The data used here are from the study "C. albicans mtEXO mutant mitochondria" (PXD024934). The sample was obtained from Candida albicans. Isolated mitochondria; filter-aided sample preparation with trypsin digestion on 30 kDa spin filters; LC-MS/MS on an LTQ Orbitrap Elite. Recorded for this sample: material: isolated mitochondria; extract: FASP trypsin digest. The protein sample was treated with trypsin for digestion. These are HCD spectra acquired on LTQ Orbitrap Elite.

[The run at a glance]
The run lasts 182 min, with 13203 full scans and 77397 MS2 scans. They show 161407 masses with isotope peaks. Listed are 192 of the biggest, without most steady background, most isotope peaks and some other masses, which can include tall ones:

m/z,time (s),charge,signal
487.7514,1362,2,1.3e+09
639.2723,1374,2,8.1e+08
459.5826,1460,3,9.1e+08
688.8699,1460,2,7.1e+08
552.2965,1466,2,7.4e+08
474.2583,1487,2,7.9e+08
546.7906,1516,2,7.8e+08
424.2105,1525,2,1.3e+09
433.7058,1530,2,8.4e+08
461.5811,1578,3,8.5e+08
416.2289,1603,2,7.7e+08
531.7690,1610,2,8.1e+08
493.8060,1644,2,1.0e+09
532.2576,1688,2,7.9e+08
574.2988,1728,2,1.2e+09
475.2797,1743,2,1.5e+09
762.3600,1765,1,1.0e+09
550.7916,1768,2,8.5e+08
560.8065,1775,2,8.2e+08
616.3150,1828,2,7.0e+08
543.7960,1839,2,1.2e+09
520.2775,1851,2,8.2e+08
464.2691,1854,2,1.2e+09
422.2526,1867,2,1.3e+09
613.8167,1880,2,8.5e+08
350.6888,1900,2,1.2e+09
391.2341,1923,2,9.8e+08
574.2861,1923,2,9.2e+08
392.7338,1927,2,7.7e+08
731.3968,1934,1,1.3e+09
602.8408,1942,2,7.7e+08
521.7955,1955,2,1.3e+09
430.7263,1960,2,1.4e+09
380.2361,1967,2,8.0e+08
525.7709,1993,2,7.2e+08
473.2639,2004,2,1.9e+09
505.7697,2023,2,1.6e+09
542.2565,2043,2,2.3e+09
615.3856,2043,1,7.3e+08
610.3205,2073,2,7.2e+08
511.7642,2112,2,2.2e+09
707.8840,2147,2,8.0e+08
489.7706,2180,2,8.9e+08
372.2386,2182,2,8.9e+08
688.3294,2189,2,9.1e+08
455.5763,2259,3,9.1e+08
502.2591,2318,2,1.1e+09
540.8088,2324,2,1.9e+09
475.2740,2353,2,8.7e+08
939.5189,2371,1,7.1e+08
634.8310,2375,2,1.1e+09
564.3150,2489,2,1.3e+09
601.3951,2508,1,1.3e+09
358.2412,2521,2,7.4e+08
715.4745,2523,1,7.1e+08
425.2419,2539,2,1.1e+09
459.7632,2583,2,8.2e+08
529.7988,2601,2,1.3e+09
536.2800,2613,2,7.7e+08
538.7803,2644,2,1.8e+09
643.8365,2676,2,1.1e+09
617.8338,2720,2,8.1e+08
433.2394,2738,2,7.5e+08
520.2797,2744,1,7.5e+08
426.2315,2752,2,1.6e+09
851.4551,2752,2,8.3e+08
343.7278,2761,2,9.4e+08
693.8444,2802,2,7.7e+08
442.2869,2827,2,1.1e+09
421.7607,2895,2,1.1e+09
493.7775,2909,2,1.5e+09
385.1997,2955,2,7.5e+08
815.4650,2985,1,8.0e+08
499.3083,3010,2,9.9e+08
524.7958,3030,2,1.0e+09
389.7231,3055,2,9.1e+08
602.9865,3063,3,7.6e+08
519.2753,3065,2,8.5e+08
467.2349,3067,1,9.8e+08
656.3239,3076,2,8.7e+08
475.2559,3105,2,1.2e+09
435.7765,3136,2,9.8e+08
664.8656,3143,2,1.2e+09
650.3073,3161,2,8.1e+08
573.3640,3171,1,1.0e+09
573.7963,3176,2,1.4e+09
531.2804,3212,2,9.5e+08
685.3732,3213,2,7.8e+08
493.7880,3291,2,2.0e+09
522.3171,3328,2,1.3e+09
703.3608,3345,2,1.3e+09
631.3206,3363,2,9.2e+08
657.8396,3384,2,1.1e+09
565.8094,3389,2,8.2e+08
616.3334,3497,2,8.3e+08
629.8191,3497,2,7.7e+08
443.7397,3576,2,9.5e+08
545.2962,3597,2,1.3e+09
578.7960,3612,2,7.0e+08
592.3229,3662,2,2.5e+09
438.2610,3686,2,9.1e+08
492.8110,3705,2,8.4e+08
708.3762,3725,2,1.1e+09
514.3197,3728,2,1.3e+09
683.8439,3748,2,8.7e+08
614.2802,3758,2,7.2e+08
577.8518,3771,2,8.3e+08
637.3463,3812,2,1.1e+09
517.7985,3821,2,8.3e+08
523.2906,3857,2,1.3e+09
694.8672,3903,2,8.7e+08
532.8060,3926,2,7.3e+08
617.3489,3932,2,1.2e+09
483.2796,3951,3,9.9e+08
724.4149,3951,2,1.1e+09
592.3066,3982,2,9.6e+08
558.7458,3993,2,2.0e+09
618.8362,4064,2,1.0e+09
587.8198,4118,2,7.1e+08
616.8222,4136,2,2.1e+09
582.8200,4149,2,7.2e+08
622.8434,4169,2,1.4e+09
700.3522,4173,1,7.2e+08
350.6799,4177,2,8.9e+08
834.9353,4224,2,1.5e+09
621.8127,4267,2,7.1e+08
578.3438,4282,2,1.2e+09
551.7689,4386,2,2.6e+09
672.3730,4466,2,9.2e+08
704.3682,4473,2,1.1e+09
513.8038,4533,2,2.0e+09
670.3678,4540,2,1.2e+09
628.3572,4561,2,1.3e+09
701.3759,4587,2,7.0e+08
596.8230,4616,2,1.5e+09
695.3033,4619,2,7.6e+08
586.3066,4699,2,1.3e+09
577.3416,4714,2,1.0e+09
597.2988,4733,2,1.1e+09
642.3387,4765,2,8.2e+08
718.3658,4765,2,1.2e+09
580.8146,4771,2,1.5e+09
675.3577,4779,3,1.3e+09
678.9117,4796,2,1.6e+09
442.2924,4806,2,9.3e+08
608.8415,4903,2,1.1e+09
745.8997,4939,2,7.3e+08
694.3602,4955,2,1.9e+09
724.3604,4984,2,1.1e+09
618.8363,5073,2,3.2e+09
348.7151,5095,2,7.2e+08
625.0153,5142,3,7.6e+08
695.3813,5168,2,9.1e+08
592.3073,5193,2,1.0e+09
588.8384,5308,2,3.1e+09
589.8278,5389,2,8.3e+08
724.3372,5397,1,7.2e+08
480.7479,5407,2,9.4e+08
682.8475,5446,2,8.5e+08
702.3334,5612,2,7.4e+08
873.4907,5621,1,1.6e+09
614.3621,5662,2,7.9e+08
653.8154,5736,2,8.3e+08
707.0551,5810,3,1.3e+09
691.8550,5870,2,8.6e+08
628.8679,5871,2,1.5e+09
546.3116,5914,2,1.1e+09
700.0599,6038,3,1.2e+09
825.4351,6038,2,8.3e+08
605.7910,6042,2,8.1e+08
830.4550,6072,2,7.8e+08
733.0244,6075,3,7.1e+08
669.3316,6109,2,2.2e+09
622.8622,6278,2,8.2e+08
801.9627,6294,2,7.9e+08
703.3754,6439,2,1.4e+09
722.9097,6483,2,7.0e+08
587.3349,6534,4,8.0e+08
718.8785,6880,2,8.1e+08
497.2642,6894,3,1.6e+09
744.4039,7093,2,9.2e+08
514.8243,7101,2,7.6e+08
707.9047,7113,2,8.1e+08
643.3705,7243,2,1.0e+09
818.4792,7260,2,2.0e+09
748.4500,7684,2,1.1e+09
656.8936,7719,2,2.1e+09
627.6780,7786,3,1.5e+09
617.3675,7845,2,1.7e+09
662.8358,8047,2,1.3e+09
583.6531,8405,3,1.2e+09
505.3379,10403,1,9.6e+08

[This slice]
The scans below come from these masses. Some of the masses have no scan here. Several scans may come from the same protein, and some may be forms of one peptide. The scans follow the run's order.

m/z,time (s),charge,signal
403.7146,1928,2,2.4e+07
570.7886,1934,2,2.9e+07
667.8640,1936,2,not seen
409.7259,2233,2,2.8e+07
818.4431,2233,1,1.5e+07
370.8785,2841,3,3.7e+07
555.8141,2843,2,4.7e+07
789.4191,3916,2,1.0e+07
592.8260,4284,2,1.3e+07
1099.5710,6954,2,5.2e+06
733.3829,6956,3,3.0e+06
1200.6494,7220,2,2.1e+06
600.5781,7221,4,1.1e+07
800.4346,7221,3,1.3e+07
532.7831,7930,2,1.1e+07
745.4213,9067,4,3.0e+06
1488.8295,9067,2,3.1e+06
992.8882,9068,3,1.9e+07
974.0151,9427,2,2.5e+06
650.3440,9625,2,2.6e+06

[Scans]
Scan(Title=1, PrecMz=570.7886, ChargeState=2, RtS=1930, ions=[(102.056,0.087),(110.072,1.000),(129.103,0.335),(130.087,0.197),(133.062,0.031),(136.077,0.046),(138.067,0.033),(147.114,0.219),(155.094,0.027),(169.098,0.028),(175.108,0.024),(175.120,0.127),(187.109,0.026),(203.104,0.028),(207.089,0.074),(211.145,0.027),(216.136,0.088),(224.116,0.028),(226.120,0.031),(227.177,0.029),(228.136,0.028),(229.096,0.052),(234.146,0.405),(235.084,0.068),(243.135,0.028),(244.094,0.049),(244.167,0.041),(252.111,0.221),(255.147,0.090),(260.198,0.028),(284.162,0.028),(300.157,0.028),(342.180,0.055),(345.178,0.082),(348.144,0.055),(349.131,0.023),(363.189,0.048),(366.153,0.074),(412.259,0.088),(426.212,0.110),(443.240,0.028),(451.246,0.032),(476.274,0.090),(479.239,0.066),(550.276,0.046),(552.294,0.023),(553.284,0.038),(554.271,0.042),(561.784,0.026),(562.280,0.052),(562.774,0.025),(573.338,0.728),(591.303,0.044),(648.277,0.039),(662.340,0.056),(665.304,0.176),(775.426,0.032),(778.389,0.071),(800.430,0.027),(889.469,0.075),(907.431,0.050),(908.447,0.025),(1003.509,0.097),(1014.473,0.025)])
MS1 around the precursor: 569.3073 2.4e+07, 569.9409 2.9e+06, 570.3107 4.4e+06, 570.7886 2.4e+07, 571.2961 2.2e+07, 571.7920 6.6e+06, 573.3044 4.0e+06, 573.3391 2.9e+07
Peaks accounted for:
ion	m/z
y(1) +K	147.114
y(2) +S	234.146
y(3) +E	363.189
y(4) +L	476.274
y(5) +D	591.303
y(6) +A	662.340
y(7) +L	775.426
y(8) +N	889.469
y(9) +N	1003.509
b(2) +HN	252.111
b(3) +N	366.153
b(4) +L	479.239
b(5) +A	550.276
b(6) +D	665.304
b(7) +L	778.389
b(8) +E	907.431
y(1)-H2O	129.103
y(1)-NH3	130.087
y(2)-H2O	216.136
y(3)-H2O	345.178
b(2)-NH3	235.084
b(3)-H2O	348.144
b(3)-NH3	349.131
b(6)-NH3	648.277
a(2)	224.116
a(4)	451.246
p-H2O 2+	561.784
p-NH3 2+	562.280
internal-NL	228.136
internal-NN	229.096
internal-LE	243.135
internal-LAD	300.157
internal-NNL	342.180
immonium E	102.056
immonium H	110.072
Likeliest peptide: HNNLADLESK, 99%
Protein: 5-aminolevulinate synthase, mitochondrial (HEM1, O94069)

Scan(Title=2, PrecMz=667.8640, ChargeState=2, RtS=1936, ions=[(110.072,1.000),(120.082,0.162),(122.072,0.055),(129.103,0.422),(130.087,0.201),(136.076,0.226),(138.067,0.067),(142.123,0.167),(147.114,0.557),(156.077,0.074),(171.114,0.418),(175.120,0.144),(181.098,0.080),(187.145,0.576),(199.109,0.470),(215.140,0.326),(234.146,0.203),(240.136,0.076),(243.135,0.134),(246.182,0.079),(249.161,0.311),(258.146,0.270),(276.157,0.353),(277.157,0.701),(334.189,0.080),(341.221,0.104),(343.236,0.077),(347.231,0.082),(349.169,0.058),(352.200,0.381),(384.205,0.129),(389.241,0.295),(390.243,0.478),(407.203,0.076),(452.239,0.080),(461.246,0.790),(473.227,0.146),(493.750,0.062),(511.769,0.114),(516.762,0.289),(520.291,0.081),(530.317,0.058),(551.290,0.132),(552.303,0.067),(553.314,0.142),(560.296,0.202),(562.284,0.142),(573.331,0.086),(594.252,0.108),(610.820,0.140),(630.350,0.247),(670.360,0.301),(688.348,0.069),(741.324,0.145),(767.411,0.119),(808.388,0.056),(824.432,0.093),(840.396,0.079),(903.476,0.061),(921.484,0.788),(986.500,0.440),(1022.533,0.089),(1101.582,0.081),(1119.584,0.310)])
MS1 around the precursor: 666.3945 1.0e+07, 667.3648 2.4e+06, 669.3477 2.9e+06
Peaks accounted for:
ion	m/z
y(1) +K	147.114
y(2) +S	234.146
y(3) +L	347.231
y(5) +PE	573.331
y(6) +G	630.350
y(7) +H	767.411
y(7) 2+	384.205
y(8) +G	824.432
y(9) +P	921.484
y(9) 2+	461.246
y(10) +T	1022.533
y(10) 2+	511.769
y(11) +P	1119.584
y(11) 2+	560.296
y(12) 2+ +T	610.820
b(2) +IT	215.140
y(1)-H2O	129.103
y(1)-NH3	130.087
y(9)-H2O	903.476
y(9)-H2O 2+	452.239
y(11)-H2O	1101.582
y(11)-H2O 2+	551.290
a(2)	187.145
internal-TP-CO	171.114
internal-TP-H2O	181.098
internal-TP	199.109
internal-EL	243.135
immonium H	110.072
Likeliest peptide: ITPTPGHGPELSK via the M+1 peak, 99%
Protein: 5-aminolevulinate synthase, mitochondrial (HEM1, O94069)

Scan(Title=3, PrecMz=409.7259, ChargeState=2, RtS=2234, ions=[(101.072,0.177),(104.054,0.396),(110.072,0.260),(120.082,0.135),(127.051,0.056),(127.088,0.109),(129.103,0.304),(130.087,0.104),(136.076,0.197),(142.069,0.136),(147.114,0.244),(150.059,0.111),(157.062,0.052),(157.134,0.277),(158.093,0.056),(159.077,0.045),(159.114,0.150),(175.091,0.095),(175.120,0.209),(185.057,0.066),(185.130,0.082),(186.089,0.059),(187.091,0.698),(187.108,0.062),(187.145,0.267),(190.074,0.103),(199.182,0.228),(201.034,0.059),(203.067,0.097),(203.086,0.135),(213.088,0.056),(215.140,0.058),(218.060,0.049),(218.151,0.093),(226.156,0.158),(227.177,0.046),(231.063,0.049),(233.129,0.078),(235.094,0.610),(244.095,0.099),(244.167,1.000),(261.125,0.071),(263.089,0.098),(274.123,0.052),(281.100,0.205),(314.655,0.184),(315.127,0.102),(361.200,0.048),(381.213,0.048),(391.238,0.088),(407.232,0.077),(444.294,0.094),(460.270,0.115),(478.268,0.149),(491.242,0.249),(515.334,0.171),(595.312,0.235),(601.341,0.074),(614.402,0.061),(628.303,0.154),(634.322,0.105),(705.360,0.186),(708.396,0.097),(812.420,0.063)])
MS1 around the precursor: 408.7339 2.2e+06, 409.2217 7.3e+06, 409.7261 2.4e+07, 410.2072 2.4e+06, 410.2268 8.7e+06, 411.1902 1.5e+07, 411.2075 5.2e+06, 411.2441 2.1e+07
Peaks accounted for:
ion	m/z
y(1) +K	147.114
y(2) +P	244.167
y(3) +F	391.238
y(5) +NE	634.322
y(6) +A	705.360
b(2) +LA	185.130
y(1)-H2O	129.103
y(1)-NH3	130.087
y(2)-H2O	226.156
a(2)	157.134
immonium F	120.082
Likeliest peptide: LANEFPK, 98%
Protein: 5-aminolevulinate synthase, mitochondrial (HEM1, O94069)

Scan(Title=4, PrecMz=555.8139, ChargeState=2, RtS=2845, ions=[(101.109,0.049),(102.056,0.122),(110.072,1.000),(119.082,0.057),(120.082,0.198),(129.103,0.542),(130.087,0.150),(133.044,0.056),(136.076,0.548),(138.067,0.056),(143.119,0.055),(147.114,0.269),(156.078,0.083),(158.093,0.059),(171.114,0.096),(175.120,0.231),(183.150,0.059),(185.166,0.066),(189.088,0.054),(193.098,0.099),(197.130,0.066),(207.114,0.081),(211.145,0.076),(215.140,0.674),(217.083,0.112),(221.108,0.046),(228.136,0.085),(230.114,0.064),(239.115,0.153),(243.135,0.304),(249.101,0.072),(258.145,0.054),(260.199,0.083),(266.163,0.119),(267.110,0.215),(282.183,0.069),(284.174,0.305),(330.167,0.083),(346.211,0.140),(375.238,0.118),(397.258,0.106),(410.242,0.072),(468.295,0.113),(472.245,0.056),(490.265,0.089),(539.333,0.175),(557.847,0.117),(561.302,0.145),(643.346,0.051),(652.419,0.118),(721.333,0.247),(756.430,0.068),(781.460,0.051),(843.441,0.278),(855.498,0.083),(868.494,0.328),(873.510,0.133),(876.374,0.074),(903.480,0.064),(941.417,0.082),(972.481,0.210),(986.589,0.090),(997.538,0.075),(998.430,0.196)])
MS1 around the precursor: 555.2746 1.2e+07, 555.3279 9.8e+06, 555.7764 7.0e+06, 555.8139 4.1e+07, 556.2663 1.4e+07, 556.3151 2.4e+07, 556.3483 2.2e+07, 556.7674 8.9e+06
Peaks accounted for:
ion	m/z
y(1) +K	147.114
y(2) +H	284.174
y(3) +L	397.258
y(4) +A	468.295
y(5) +A	539.333
y(6) +L	652.419
y(7) +E	781.460
y(8) +S	868.494
y(9) +E	997.538
b(2) +LE	243.135
b(3) +S	330.167
y(1)-H2O	129.103
y(1)-NH3	130.087
y(2)-H2O	266.163
y(9)-H2O 2+	490.265
a(2)	215.140
immonium K	101.109
immonium E	102.056
immonium H	110.072
Likeliest peptide: LESELAALHK, 99%
Protein: 5-aminolevulinate synthase, mitochondrial (HEM1, O94069)

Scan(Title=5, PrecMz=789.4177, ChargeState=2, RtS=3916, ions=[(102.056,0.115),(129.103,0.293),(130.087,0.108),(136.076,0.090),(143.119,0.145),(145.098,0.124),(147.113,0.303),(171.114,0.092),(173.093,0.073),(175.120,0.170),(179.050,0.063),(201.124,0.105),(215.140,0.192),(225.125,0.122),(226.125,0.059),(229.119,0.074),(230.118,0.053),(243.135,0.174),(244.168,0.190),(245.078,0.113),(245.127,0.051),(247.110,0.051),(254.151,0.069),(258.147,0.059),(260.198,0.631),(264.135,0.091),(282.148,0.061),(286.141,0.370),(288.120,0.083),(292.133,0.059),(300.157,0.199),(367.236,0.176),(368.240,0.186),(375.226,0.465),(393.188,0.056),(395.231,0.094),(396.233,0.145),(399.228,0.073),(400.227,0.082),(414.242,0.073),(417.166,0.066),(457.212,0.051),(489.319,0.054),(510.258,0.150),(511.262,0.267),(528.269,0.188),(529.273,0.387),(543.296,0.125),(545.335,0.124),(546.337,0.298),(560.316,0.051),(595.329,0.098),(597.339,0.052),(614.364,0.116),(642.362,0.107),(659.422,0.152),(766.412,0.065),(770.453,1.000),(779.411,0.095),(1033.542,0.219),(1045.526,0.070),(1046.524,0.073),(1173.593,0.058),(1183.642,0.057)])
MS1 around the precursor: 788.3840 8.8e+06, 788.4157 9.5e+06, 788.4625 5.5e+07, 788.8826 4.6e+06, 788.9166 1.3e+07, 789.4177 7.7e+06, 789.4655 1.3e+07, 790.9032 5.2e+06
Peaks accounted for:
ion	m/z
y(1) +R	175.120
y(3) +MS	393.188
y(9)	1033.542
y(10) 2+ +R	595.329
b(3) +SGI	258.147
b(5) +ER	543.296
b(11)	1183.642
y(2)-NH3	245.127
p-H2O 2+	779.411
immonium E	102.056
Likeliest peptide: SGIERPEITTVMSR via the M+2 peak, 75%; other, 25%
Protein: 5-aminolevulinate synthase, mitochondrial (HEM1, O94069), if the peptide is right

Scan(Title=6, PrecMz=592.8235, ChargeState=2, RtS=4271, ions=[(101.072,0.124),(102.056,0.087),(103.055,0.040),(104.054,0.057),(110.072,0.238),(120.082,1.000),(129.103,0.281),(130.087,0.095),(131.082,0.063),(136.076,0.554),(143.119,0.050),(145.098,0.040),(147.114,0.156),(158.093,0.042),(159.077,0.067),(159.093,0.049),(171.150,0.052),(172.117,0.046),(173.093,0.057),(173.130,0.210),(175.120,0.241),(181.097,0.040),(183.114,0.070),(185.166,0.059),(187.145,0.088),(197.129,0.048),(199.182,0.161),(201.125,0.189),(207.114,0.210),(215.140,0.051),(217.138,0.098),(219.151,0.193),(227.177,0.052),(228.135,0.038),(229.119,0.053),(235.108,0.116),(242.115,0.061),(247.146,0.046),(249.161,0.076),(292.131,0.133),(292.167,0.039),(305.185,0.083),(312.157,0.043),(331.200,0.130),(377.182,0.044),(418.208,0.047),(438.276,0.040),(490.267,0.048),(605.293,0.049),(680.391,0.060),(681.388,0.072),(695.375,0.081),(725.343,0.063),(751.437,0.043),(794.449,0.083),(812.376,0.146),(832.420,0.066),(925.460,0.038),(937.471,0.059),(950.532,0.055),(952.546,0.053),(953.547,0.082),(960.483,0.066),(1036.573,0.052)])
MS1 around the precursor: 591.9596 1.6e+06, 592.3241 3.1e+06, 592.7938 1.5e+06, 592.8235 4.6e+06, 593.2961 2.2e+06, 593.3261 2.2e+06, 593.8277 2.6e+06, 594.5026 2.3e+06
Peaks accounted for:
ion	m/z
y(1) +K	147.114
y(3) +TG	305.185
y(7)	695.375
y(8) +V	794.449
y(10) +GV	950.532
b(2) +AY	235.108
b(3) +G	292.131
b(5) +VV	490.267
y(1)-H2O	129.103
y(1)-NH3	130.087
a(2)	207.114
internal-VGGY	377.182
immonium Y	136.076
Likeliest peptide: AYGVVGGYITGK, 99%
Protein: 5-aminolevulinate synthase, mitochondrial (HEM1, O94069)

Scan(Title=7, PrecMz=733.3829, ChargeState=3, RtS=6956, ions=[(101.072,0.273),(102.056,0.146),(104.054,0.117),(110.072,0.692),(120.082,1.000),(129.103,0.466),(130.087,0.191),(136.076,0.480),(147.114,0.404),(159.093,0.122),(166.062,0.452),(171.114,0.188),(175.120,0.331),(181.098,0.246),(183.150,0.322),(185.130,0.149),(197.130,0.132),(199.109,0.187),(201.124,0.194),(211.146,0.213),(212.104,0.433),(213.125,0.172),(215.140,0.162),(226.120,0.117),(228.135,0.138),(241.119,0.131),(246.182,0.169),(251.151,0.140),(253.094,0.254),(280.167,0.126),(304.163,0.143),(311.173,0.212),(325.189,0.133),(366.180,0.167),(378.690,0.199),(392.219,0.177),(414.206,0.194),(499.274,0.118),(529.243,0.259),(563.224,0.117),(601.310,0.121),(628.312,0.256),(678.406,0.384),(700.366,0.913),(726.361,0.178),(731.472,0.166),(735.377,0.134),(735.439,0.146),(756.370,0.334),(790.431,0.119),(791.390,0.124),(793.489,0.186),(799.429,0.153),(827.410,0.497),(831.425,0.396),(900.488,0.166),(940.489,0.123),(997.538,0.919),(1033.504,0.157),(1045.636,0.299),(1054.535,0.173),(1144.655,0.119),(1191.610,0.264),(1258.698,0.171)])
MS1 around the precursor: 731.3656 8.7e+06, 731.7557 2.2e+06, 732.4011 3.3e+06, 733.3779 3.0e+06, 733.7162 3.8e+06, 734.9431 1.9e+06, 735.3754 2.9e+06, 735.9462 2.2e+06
Peaks accounted for:
ion	m/z
y(1) +R	175.120
y(2) +E	304.163
y(6)	700.366
y(7) +V	799.429
y(8) +T	900.488
y(9) +P	997.538
y(9) 2+	499.274
b(2) +HD	253.094
b(3) +I	366.180
b(4) +Y	529.243
b(5) +V	628.312
b(6) +Q	756.370
b(6) 2+	378.690
b(7) +A	827.410
b(7) 2+	414.206
b(8) +I	940.489
b(9) +N	1054.535
b(10) 2+ +F	601.310
internal-IG	171.114
internal-PT-H2O	181.098
internal-PI-CO	183.150
internal-AI	185.130
internal-VP	197.130
internal-PT	199.109
internal-TV	201.124
internal-PI	211.146
internal-VQ	228.135
immonium Q	101.072
immonium E	102.056
immonium H	110.072
immonium F	120.082
immonium Y	136.076
Likeliest peptide: HDIYVQAINFPTVPIGEER, 99%
Protein: 5-aminolevulinate synthase, mitochondrial (HEM1, O94069)

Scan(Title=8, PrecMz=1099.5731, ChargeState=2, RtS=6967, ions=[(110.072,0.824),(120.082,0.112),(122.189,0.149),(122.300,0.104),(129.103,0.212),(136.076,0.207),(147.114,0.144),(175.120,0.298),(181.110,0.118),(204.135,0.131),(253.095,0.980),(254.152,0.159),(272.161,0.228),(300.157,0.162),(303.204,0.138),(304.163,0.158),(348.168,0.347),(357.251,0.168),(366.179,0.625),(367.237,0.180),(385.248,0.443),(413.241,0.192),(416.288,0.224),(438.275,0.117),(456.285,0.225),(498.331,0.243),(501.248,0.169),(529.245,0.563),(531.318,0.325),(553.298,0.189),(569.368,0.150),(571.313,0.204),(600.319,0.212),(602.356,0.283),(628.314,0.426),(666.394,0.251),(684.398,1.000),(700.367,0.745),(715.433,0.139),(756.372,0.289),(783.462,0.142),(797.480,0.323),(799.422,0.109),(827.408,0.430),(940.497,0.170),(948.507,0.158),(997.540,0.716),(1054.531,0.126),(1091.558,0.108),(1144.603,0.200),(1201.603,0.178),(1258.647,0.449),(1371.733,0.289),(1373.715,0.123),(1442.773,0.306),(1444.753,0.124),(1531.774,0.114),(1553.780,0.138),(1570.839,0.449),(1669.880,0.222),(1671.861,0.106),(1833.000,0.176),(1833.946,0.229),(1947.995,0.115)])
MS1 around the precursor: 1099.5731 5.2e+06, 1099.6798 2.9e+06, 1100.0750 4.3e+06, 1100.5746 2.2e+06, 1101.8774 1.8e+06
Same neutral mass as scan 7, in a different charge state and at about the same time. Shared peaks include that scan's b(6), b(7), b(8), b(9), y(1), y(2), y(6) and y(9).
Peaks accounted for:
ion	m/z
y(1) +R	175.120
y(2) +E	304.163
y(6)	700.367
y(9) +PTV	997.540
y(10) +F	1144.603
y(11) +N	1258.647
y(12) +I	1371.733
y(13) +A	1442.773
y(14) +Q	1570.839
y(15) +V	1669.880
b(2) +HD	253.095
b(3) +I	366.179
b(4) +Y	529.245
b(5) +V	628.314
b(6) +Q	756.372
b(7) +A	827.408
b(8) +I	940.497
b(9) +N	1054.531
b(10) +F	1201.603
b(3)-H2O	348.168
a(4)	501.248
a(5)	600.319
internal-IGE	300.157
internal-VPIG	367.237
immonium H	110.072
immonium F	120.082
immonium Y	136.076
Likeliest peptide: HDIYVQAINFPTVPIGEER, 99%
Protein: 5-aminolevulinate synthase, mitochondrial (HEM1, O94069)

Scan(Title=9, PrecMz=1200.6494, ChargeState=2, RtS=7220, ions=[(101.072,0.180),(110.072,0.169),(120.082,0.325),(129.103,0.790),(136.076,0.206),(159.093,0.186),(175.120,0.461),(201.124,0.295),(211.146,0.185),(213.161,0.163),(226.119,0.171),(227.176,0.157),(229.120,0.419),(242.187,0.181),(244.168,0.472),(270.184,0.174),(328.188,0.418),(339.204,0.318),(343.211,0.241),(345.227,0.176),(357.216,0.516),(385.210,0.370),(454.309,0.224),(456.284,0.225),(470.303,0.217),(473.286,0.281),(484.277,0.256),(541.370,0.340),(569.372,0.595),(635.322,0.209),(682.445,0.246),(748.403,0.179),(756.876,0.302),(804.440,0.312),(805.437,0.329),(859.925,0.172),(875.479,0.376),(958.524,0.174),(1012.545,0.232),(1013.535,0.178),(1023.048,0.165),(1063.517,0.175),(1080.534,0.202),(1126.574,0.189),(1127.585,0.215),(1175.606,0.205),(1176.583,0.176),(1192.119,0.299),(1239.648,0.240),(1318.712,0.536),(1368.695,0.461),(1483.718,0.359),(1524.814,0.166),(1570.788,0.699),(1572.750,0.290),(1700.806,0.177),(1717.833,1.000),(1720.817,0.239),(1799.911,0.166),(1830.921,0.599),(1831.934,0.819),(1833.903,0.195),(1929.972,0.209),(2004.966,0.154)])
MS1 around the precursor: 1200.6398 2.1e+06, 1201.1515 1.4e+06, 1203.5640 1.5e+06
Peaks accounted for:
ion	m/z
y(1) +R	175.120
y(3) +GI	345.227
y(4) +Q	473.286
y(7) +SMI	804.440
y(8) +A	875.479
y(9) +H	1012.545
y(10) +N	1126.574
y(11) +L	1239.648
y(12) +E	1368.695
y(13) +D	1483.718
y(14) +S	1570.788
y(15) +F	1717.833
y(16) +I	1830.921
y(17) +V	1929.972
b(2) +IK	242.187
b(3) +D	357.216
b(4) +L	470.303
b(5) +V	569.372
b(6) +I	682.445
b(13)	1524.814
y(15)-NH3	1700.806
y(18)-NH3 2+	1013.535
b(3)-H2O	339.204
a(5)	541.370
internal-DL-CO	201.124
internal-LV	213.161
internal-DL	229.120
internal-DLV	328.188
internal-KDLV	456.284
immonium Q	101.072
immonium H	110.072
immonium F	120.082
y(7) M+1	805.437
y(10) M+1	1127.585
y(16) M+1	1831.934
Likeliest peptide: IKDLVIFSDELNHASMIQGIR via the M+1 peak, 98%
Protein: 5-aminolevulinate synthase, mitochondrial (HEM1, O94069)

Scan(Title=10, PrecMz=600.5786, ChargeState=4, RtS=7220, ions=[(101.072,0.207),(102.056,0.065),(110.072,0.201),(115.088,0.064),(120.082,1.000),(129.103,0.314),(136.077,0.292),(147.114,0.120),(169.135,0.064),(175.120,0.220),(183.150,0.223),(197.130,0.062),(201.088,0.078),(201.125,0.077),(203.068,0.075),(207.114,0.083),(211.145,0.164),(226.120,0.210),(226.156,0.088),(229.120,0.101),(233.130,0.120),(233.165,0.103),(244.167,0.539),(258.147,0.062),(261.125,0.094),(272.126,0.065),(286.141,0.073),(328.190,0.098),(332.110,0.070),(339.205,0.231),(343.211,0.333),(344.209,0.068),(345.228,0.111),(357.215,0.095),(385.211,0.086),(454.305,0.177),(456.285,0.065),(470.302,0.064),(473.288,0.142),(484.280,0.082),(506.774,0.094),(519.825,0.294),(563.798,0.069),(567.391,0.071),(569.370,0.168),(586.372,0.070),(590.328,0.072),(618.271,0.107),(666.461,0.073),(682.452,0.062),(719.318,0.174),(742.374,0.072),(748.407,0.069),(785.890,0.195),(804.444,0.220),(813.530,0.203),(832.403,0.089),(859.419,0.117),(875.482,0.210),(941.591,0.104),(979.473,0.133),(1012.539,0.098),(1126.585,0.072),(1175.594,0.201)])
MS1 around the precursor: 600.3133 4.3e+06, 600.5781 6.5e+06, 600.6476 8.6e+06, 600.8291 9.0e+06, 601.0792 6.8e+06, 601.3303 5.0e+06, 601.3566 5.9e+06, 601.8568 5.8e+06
Peaks accounted for:
ion	m/z
y(1) +R	175.120
y(3) +GI	345.228
y(4) +Q	473.288
y(5) +I	586.372
y(7) +SM	804.444
y(8) +A	875.482
y(9) +H	1012.539
y(9) 2+	506.774
y(10) +N	1126.585
y(10) 2+	563.798
y(13) 2+ +DEL	742.374
y(14) 2+ +S	785.890
y(15) 2+ +F	859.419
b(3) +IKD	357.215
b(4) +L	470.302
b(5) +V	569.370
b(6) +I	682.452
b(3)-H2O	339.205
internal-DLV	328.190
internal-SDE	332.110
internal-KDLV	456.285
immonium Q	101.072
immonium E	102.056
immonium H	110.072
immonium F	120.082
Likeliest peptide: IKDLVIFSDELNHASMIQGIR, 99%
Protein: 5-aminolevulinate synthase, mitochondrial (HEM1, O94069)
Likely co-fragmented peptide: DGIPIQPVFITC(+57.02)DPAR/3 at m/z 600.31, with b(3) 286.141, y(3) 343.211, y(5) 618.271, y(6) 719.318, y(7) 832.403, y(8) 979.473, y(10) 1175.594

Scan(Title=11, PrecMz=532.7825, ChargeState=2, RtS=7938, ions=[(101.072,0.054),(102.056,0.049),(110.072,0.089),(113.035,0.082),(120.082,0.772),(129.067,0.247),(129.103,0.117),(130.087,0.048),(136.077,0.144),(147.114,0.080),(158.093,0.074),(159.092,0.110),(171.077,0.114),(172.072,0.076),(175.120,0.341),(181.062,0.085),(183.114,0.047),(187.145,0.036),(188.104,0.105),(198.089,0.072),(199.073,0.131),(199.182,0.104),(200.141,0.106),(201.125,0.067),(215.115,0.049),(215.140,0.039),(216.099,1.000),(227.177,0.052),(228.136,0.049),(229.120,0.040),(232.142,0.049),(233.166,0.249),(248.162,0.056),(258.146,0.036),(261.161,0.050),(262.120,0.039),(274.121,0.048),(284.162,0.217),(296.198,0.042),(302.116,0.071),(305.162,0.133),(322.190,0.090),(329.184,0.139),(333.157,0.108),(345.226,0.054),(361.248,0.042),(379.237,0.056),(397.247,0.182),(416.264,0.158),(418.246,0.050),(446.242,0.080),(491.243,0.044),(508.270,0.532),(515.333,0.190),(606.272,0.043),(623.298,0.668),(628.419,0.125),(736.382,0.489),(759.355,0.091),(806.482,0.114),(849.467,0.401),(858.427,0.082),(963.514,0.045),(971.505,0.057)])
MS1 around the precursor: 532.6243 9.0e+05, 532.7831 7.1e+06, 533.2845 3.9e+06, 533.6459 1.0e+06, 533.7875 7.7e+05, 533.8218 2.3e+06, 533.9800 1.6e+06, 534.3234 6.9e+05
Peaks accounted for:
ion	m/z
y(1) +R	175.120
y(2) +F	322.190
y(3) +W	508.270
y(4) +D	623.298
y(5) +I	736.382
y(6) +L	849.467
y(7) +N	963.514
b(2) +TN	216.099
b(3) +L	329.184
y(1)-NH3	158.093
y(2)-NH3	305.162
y(3)-NH3	491.243
y(4)-NH3	606.272
b(2)-H2O	198.089
b(2)-NH3	199.073
a(2)	188.104
internal-LI-CO	199.182
internal-NL-CO	200.141
internal-ID-CO	201.125
internal-LI	227.177
internal-NL	228.136
internal-ID	229.120
internal-DW-CO	274.121
internal-DW	302.116
immonium F	120.082
immonium W	159.092
Likeliest peptide: TNLIDWFR, 99%
Protein: 5-aminolevulinate synthase, mitochondrial (HEM1, O94069)
Likely co-fragmented peptide: KSDLEADVLLVAIGR/3 at m/z 533.65, with y(2) 232.142, y(3) 345.226, y(4) 416.264, y(5) 515.333, y(6) 628.419, b(7) 759.355, b(8) 858.427, b(9) 971.505

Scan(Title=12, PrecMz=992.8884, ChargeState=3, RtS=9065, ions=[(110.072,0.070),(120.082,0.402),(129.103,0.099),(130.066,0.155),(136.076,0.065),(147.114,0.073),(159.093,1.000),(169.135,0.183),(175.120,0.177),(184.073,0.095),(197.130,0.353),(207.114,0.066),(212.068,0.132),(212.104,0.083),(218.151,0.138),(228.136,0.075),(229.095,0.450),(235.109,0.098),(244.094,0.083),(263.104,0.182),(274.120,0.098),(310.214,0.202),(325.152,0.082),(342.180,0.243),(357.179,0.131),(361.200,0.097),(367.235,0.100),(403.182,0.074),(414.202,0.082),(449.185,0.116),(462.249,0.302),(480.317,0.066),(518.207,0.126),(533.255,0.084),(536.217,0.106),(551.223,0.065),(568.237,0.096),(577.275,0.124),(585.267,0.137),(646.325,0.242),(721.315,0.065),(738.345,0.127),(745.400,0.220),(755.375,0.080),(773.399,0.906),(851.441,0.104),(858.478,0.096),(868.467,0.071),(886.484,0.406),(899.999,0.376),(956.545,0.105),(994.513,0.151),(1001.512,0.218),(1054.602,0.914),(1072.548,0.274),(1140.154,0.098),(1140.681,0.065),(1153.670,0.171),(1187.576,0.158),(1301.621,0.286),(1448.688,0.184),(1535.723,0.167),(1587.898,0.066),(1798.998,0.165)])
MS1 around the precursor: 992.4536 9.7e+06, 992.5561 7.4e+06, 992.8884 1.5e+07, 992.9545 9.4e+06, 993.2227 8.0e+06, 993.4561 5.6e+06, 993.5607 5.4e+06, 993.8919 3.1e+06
Peaks accounted for:
ion	m/z
y(1) +K	147.114
y(2) +A	218.151
y(7)	646.325
y(8) +V	745.400
y(9) +L	858.478
y(11) +PV	1054.602
y(12) +V	1153.670
y(16)	1587.898
y(18) +PN	1798.998
y(18) 2+	899.999
y(19) 2+ +I	956.545
b(2) +NN	229.095
b(3) +L	342.180
b(5) +NE	585.267
b(7) +LG	755.375
b(8) +I	868.467
y(1)-H2O	129.103
b(2)-NH3	212.068
b(3)-NH3	325.152
b(5)-NH3	568.237
b(7)-NH3	738.345
b(8)-NH3	851.441
internal-IPV	310.214
internal-LNE	357.179
internal-GIPV	367.235
internal-NELG	414.202
internal-PNPSH	533.255
immonium H	110.072
Likeliest peptide: NNLNELGIPVIPNPSHIVPVLVGNAADAK via the M+1 peak, 99%
Protein: 5-aminolevulinate synthase, mitochondrial (HEM1, O94069)

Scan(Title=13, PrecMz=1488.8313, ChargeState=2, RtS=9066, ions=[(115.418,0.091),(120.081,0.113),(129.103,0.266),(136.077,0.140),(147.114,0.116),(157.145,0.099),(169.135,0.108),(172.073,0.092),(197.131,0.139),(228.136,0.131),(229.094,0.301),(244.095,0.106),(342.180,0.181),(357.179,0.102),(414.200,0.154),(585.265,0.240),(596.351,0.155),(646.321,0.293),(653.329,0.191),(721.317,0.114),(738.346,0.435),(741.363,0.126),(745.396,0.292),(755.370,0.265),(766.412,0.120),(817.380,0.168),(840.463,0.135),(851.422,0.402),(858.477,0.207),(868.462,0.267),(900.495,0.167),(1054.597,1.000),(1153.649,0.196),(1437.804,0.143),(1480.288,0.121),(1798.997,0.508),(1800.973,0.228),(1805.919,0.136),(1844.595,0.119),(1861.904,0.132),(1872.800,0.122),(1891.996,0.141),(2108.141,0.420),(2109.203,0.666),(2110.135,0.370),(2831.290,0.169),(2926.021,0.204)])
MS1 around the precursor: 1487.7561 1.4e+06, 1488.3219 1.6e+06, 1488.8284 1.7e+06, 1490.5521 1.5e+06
Peaks accounted for:
ion	m/z
y(1) +K	147.114
y(7)	646.321
y(8) +V	745.396
y(9) +L	858.477
y(11) +PV	1054.597
y(12) +V	1153.649
y(18)	1798.997
b(2) +NN	229.094
b(3) +L	342.180
b(5) +NE	585.265
b(7) +LG	755.370
b(8) +I	868.462
y(1)-H2O	129.103
y(9)-H2O	840.463
b(7)-NH3	738.346
b(8)-NH3	851.422
internal-PV-CO	169.135
internal-GN	172.073
internal-PV	197.131
internal-NL	228.136
internal-NE	244.095
internal-LNE	357.179
internal-NELG	414.200
Likeliest peptide: NNLNELGIPVIPNPSHIVPVLVGNAADAK via the M+1 peak, 90%
Protein: 5-aminolevulinate synthase, mitochondrial (HEM1, O94069)

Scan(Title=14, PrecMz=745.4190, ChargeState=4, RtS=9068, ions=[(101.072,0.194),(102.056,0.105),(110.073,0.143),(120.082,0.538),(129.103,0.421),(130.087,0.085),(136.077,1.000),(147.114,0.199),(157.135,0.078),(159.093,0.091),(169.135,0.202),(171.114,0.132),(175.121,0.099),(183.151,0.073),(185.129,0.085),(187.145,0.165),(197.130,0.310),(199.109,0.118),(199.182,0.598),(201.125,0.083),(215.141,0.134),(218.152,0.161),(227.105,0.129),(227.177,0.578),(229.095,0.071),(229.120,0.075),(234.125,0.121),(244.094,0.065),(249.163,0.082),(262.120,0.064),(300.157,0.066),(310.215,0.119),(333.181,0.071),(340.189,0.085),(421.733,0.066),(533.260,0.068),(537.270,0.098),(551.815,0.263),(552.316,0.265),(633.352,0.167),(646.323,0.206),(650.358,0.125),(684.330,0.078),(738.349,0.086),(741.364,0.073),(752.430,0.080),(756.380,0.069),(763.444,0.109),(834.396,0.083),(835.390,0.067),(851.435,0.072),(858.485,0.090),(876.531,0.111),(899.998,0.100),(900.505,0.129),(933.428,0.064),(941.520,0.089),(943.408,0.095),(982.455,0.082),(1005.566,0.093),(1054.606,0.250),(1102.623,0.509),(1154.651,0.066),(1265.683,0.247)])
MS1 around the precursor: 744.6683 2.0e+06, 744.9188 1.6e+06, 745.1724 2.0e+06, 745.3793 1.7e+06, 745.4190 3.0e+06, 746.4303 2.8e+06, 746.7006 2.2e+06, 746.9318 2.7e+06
Peaks accounted for:
ion	m/z
y(1) +K	147.114
y(2) +A	218.152
y(3) +D	333.181
y(7)	646.323
y(9) +LV	858.485
y(11) +PV	1054.606
y(18) 2+	899.998
b(2) +NN	229.095
y(1)-H2O	129.103
y(1)-NH3	130.087
y(2)-NH3	201.125
y(22)-NH3 2+	1102.623
b(7)-NH3	738.349
b(8)-NH3	851.435
internal-ELG	300.157
internal-IPV	310.215
immonium E	102.056
immonium H	110.073
y(18) 2+ M+1	900.505
Likeliest peptide: NNLNELGIPVIPNPSHIVPVLVGNAADAK via the M+3 peak, 80%; other, 20%
Protein: 5-aminolevulinate synthase, mitochondrial (HEM1, O94069), if the peptide is right

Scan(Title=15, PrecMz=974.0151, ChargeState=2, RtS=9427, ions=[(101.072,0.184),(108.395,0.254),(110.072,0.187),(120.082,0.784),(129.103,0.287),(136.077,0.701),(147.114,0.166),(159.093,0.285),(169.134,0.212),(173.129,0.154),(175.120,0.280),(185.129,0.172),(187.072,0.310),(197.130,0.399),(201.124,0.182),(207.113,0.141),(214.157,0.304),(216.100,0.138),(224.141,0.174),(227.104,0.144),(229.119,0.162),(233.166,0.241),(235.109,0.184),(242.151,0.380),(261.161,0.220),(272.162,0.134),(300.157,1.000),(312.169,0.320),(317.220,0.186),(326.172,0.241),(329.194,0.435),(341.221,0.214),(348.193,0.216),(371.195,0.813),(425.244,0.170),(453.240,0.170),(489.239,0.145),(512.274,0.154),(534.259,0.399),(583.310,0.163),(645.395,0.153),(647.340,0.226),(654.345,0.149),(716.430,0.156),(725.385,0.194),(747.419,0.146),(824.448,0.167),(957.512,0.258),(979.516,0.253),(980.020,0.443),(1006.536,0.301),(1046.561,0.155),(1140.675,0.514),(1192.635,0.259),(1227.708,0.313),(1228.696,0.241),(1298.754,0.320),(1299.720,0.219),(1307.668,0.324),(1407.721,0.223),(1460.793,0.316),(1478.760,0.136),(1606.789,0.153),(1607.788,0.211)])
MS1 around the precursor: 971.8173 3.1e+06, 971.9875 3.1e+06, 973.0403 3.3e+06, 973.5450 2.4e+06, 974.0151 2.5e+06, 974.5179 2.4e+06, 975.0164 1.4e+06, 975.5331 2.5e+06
Peaks accounted for:
ion	m/z
y(1) +R	175.120
y(8)	1006.536
y(10) +SV	1192.635
y(11) +D	1307.668
b(2) +QL	242.151
b(3) +V	341.221
b(2)-H2O	224.141
b(4)-NH3	453.240
a(1)	101.072
a(2)	214.157
internal-VEA	300.157
internal-VFT	348.193
immonium F	120.082
Likeliest peptide: QLVEAVDSVFTELNLNR, 90%
Protein: 5-aminolevulinate synthase, mitochondrial (HEM1, O94069)

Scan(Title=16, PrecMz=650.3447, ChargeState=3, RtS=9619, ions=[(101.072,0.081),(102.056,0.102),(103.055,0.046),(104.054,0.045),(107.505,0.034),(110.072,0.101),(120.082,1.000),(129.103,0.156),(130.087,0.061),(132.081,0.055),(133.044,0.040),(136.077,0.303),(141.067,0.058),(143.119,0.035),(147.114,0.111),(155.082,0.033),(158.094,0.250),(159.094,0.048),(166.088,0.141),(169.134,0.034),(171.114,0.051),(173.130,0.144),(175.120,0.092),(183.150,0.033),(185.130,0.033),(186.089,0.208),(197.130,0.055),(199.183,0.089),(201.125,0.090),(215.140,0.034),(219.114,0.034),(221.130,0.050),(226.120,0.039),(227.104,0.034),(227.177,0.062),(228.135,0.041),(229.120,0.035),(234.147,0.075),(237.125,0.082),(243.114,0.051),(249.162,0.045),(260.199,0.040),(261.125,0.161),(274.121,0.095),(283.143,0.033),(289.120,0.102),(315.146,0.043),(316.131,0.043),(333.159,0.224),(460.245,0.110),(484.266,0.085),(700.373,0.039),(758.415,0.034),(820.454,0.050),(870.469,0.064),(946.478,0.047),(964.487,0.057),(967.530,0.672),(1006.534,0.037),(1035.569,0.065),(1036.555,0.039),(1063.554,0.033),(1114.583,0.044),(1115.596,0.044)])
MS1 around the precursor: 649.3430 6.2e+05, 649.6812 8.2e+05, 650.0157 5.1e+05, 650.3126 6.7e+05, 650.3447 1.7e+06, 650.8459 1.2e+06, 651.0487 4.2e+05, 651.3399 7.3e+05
Peaks accounted for: -
Likeliest peptide: unidentified

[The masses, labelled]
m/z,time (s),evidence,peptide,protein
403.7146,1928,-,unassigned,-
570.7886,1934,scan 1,HNNLADLESK,HEM1
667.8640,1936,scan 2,ITPTPGHGPELSK via the M+1 peak,HEM1
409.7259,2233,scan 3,LANEFPK,HEM1
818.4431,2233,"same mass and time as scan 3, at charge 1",LANEFPK,HEM1
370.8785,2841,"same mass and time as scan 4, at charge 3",LESELAALHK,HEM1
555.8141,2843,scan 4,LESELAALHK,HEM1
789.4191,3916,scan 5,SGIERPEITTVMSR via the M+2 peak (uncertain),"HEM1, if the peptide is right"
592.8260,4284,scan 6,AYGVVGGYITGK,HEM1
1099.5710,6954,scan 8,HDIYVQAINFPTVPIGEER,HEM1
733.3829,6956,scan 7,HDIYVQAINFPTVPIGEER,HEM1
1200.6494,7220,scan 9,IKDLVIFSDELNHASMIQGIR via the M+1 peak,HEM1
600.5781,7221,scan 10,IKDLVIFSDELNHASMIQGIR,HEM1
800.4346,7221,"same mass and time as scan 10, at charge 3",IKDLVIFSDELNHASMIQGIR,HEM1
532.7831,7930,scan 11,TNLIDWFR,HEM1
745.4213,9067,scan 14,NNLNELGIPVIPNPSHIVPVLVGNAADAK via the M+3 peak (uncertain),"HEM1, if the peptide is right"
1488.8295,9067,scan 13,NNLNELGIPVIPNPSHIVPVLVGNAADAK via the M+1 peak,HEM1
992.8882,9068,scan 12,NNLNELGIPVIPNPSHIVPVLVGNAADAK via the M+1 peak,HEM1
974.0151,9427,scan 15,QLVEAVDSVFTELNLNR,HEM1
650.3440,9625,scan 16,unassigned,-

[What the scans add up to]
- Scans 1, 2, 3, 4, 6, 7, 8, 9, 10, 11, 12, 13 and 15: 10 peptides of 5-aminolevulinate synthase, mitochondrial (HEM1, O94069). These scans cover residues 121-127, 185-194, 219-239, 250-259, 354-373, 419-447, 457-475 and 478-507 of its 564 residues. Scans 5 and 14 may belong here too.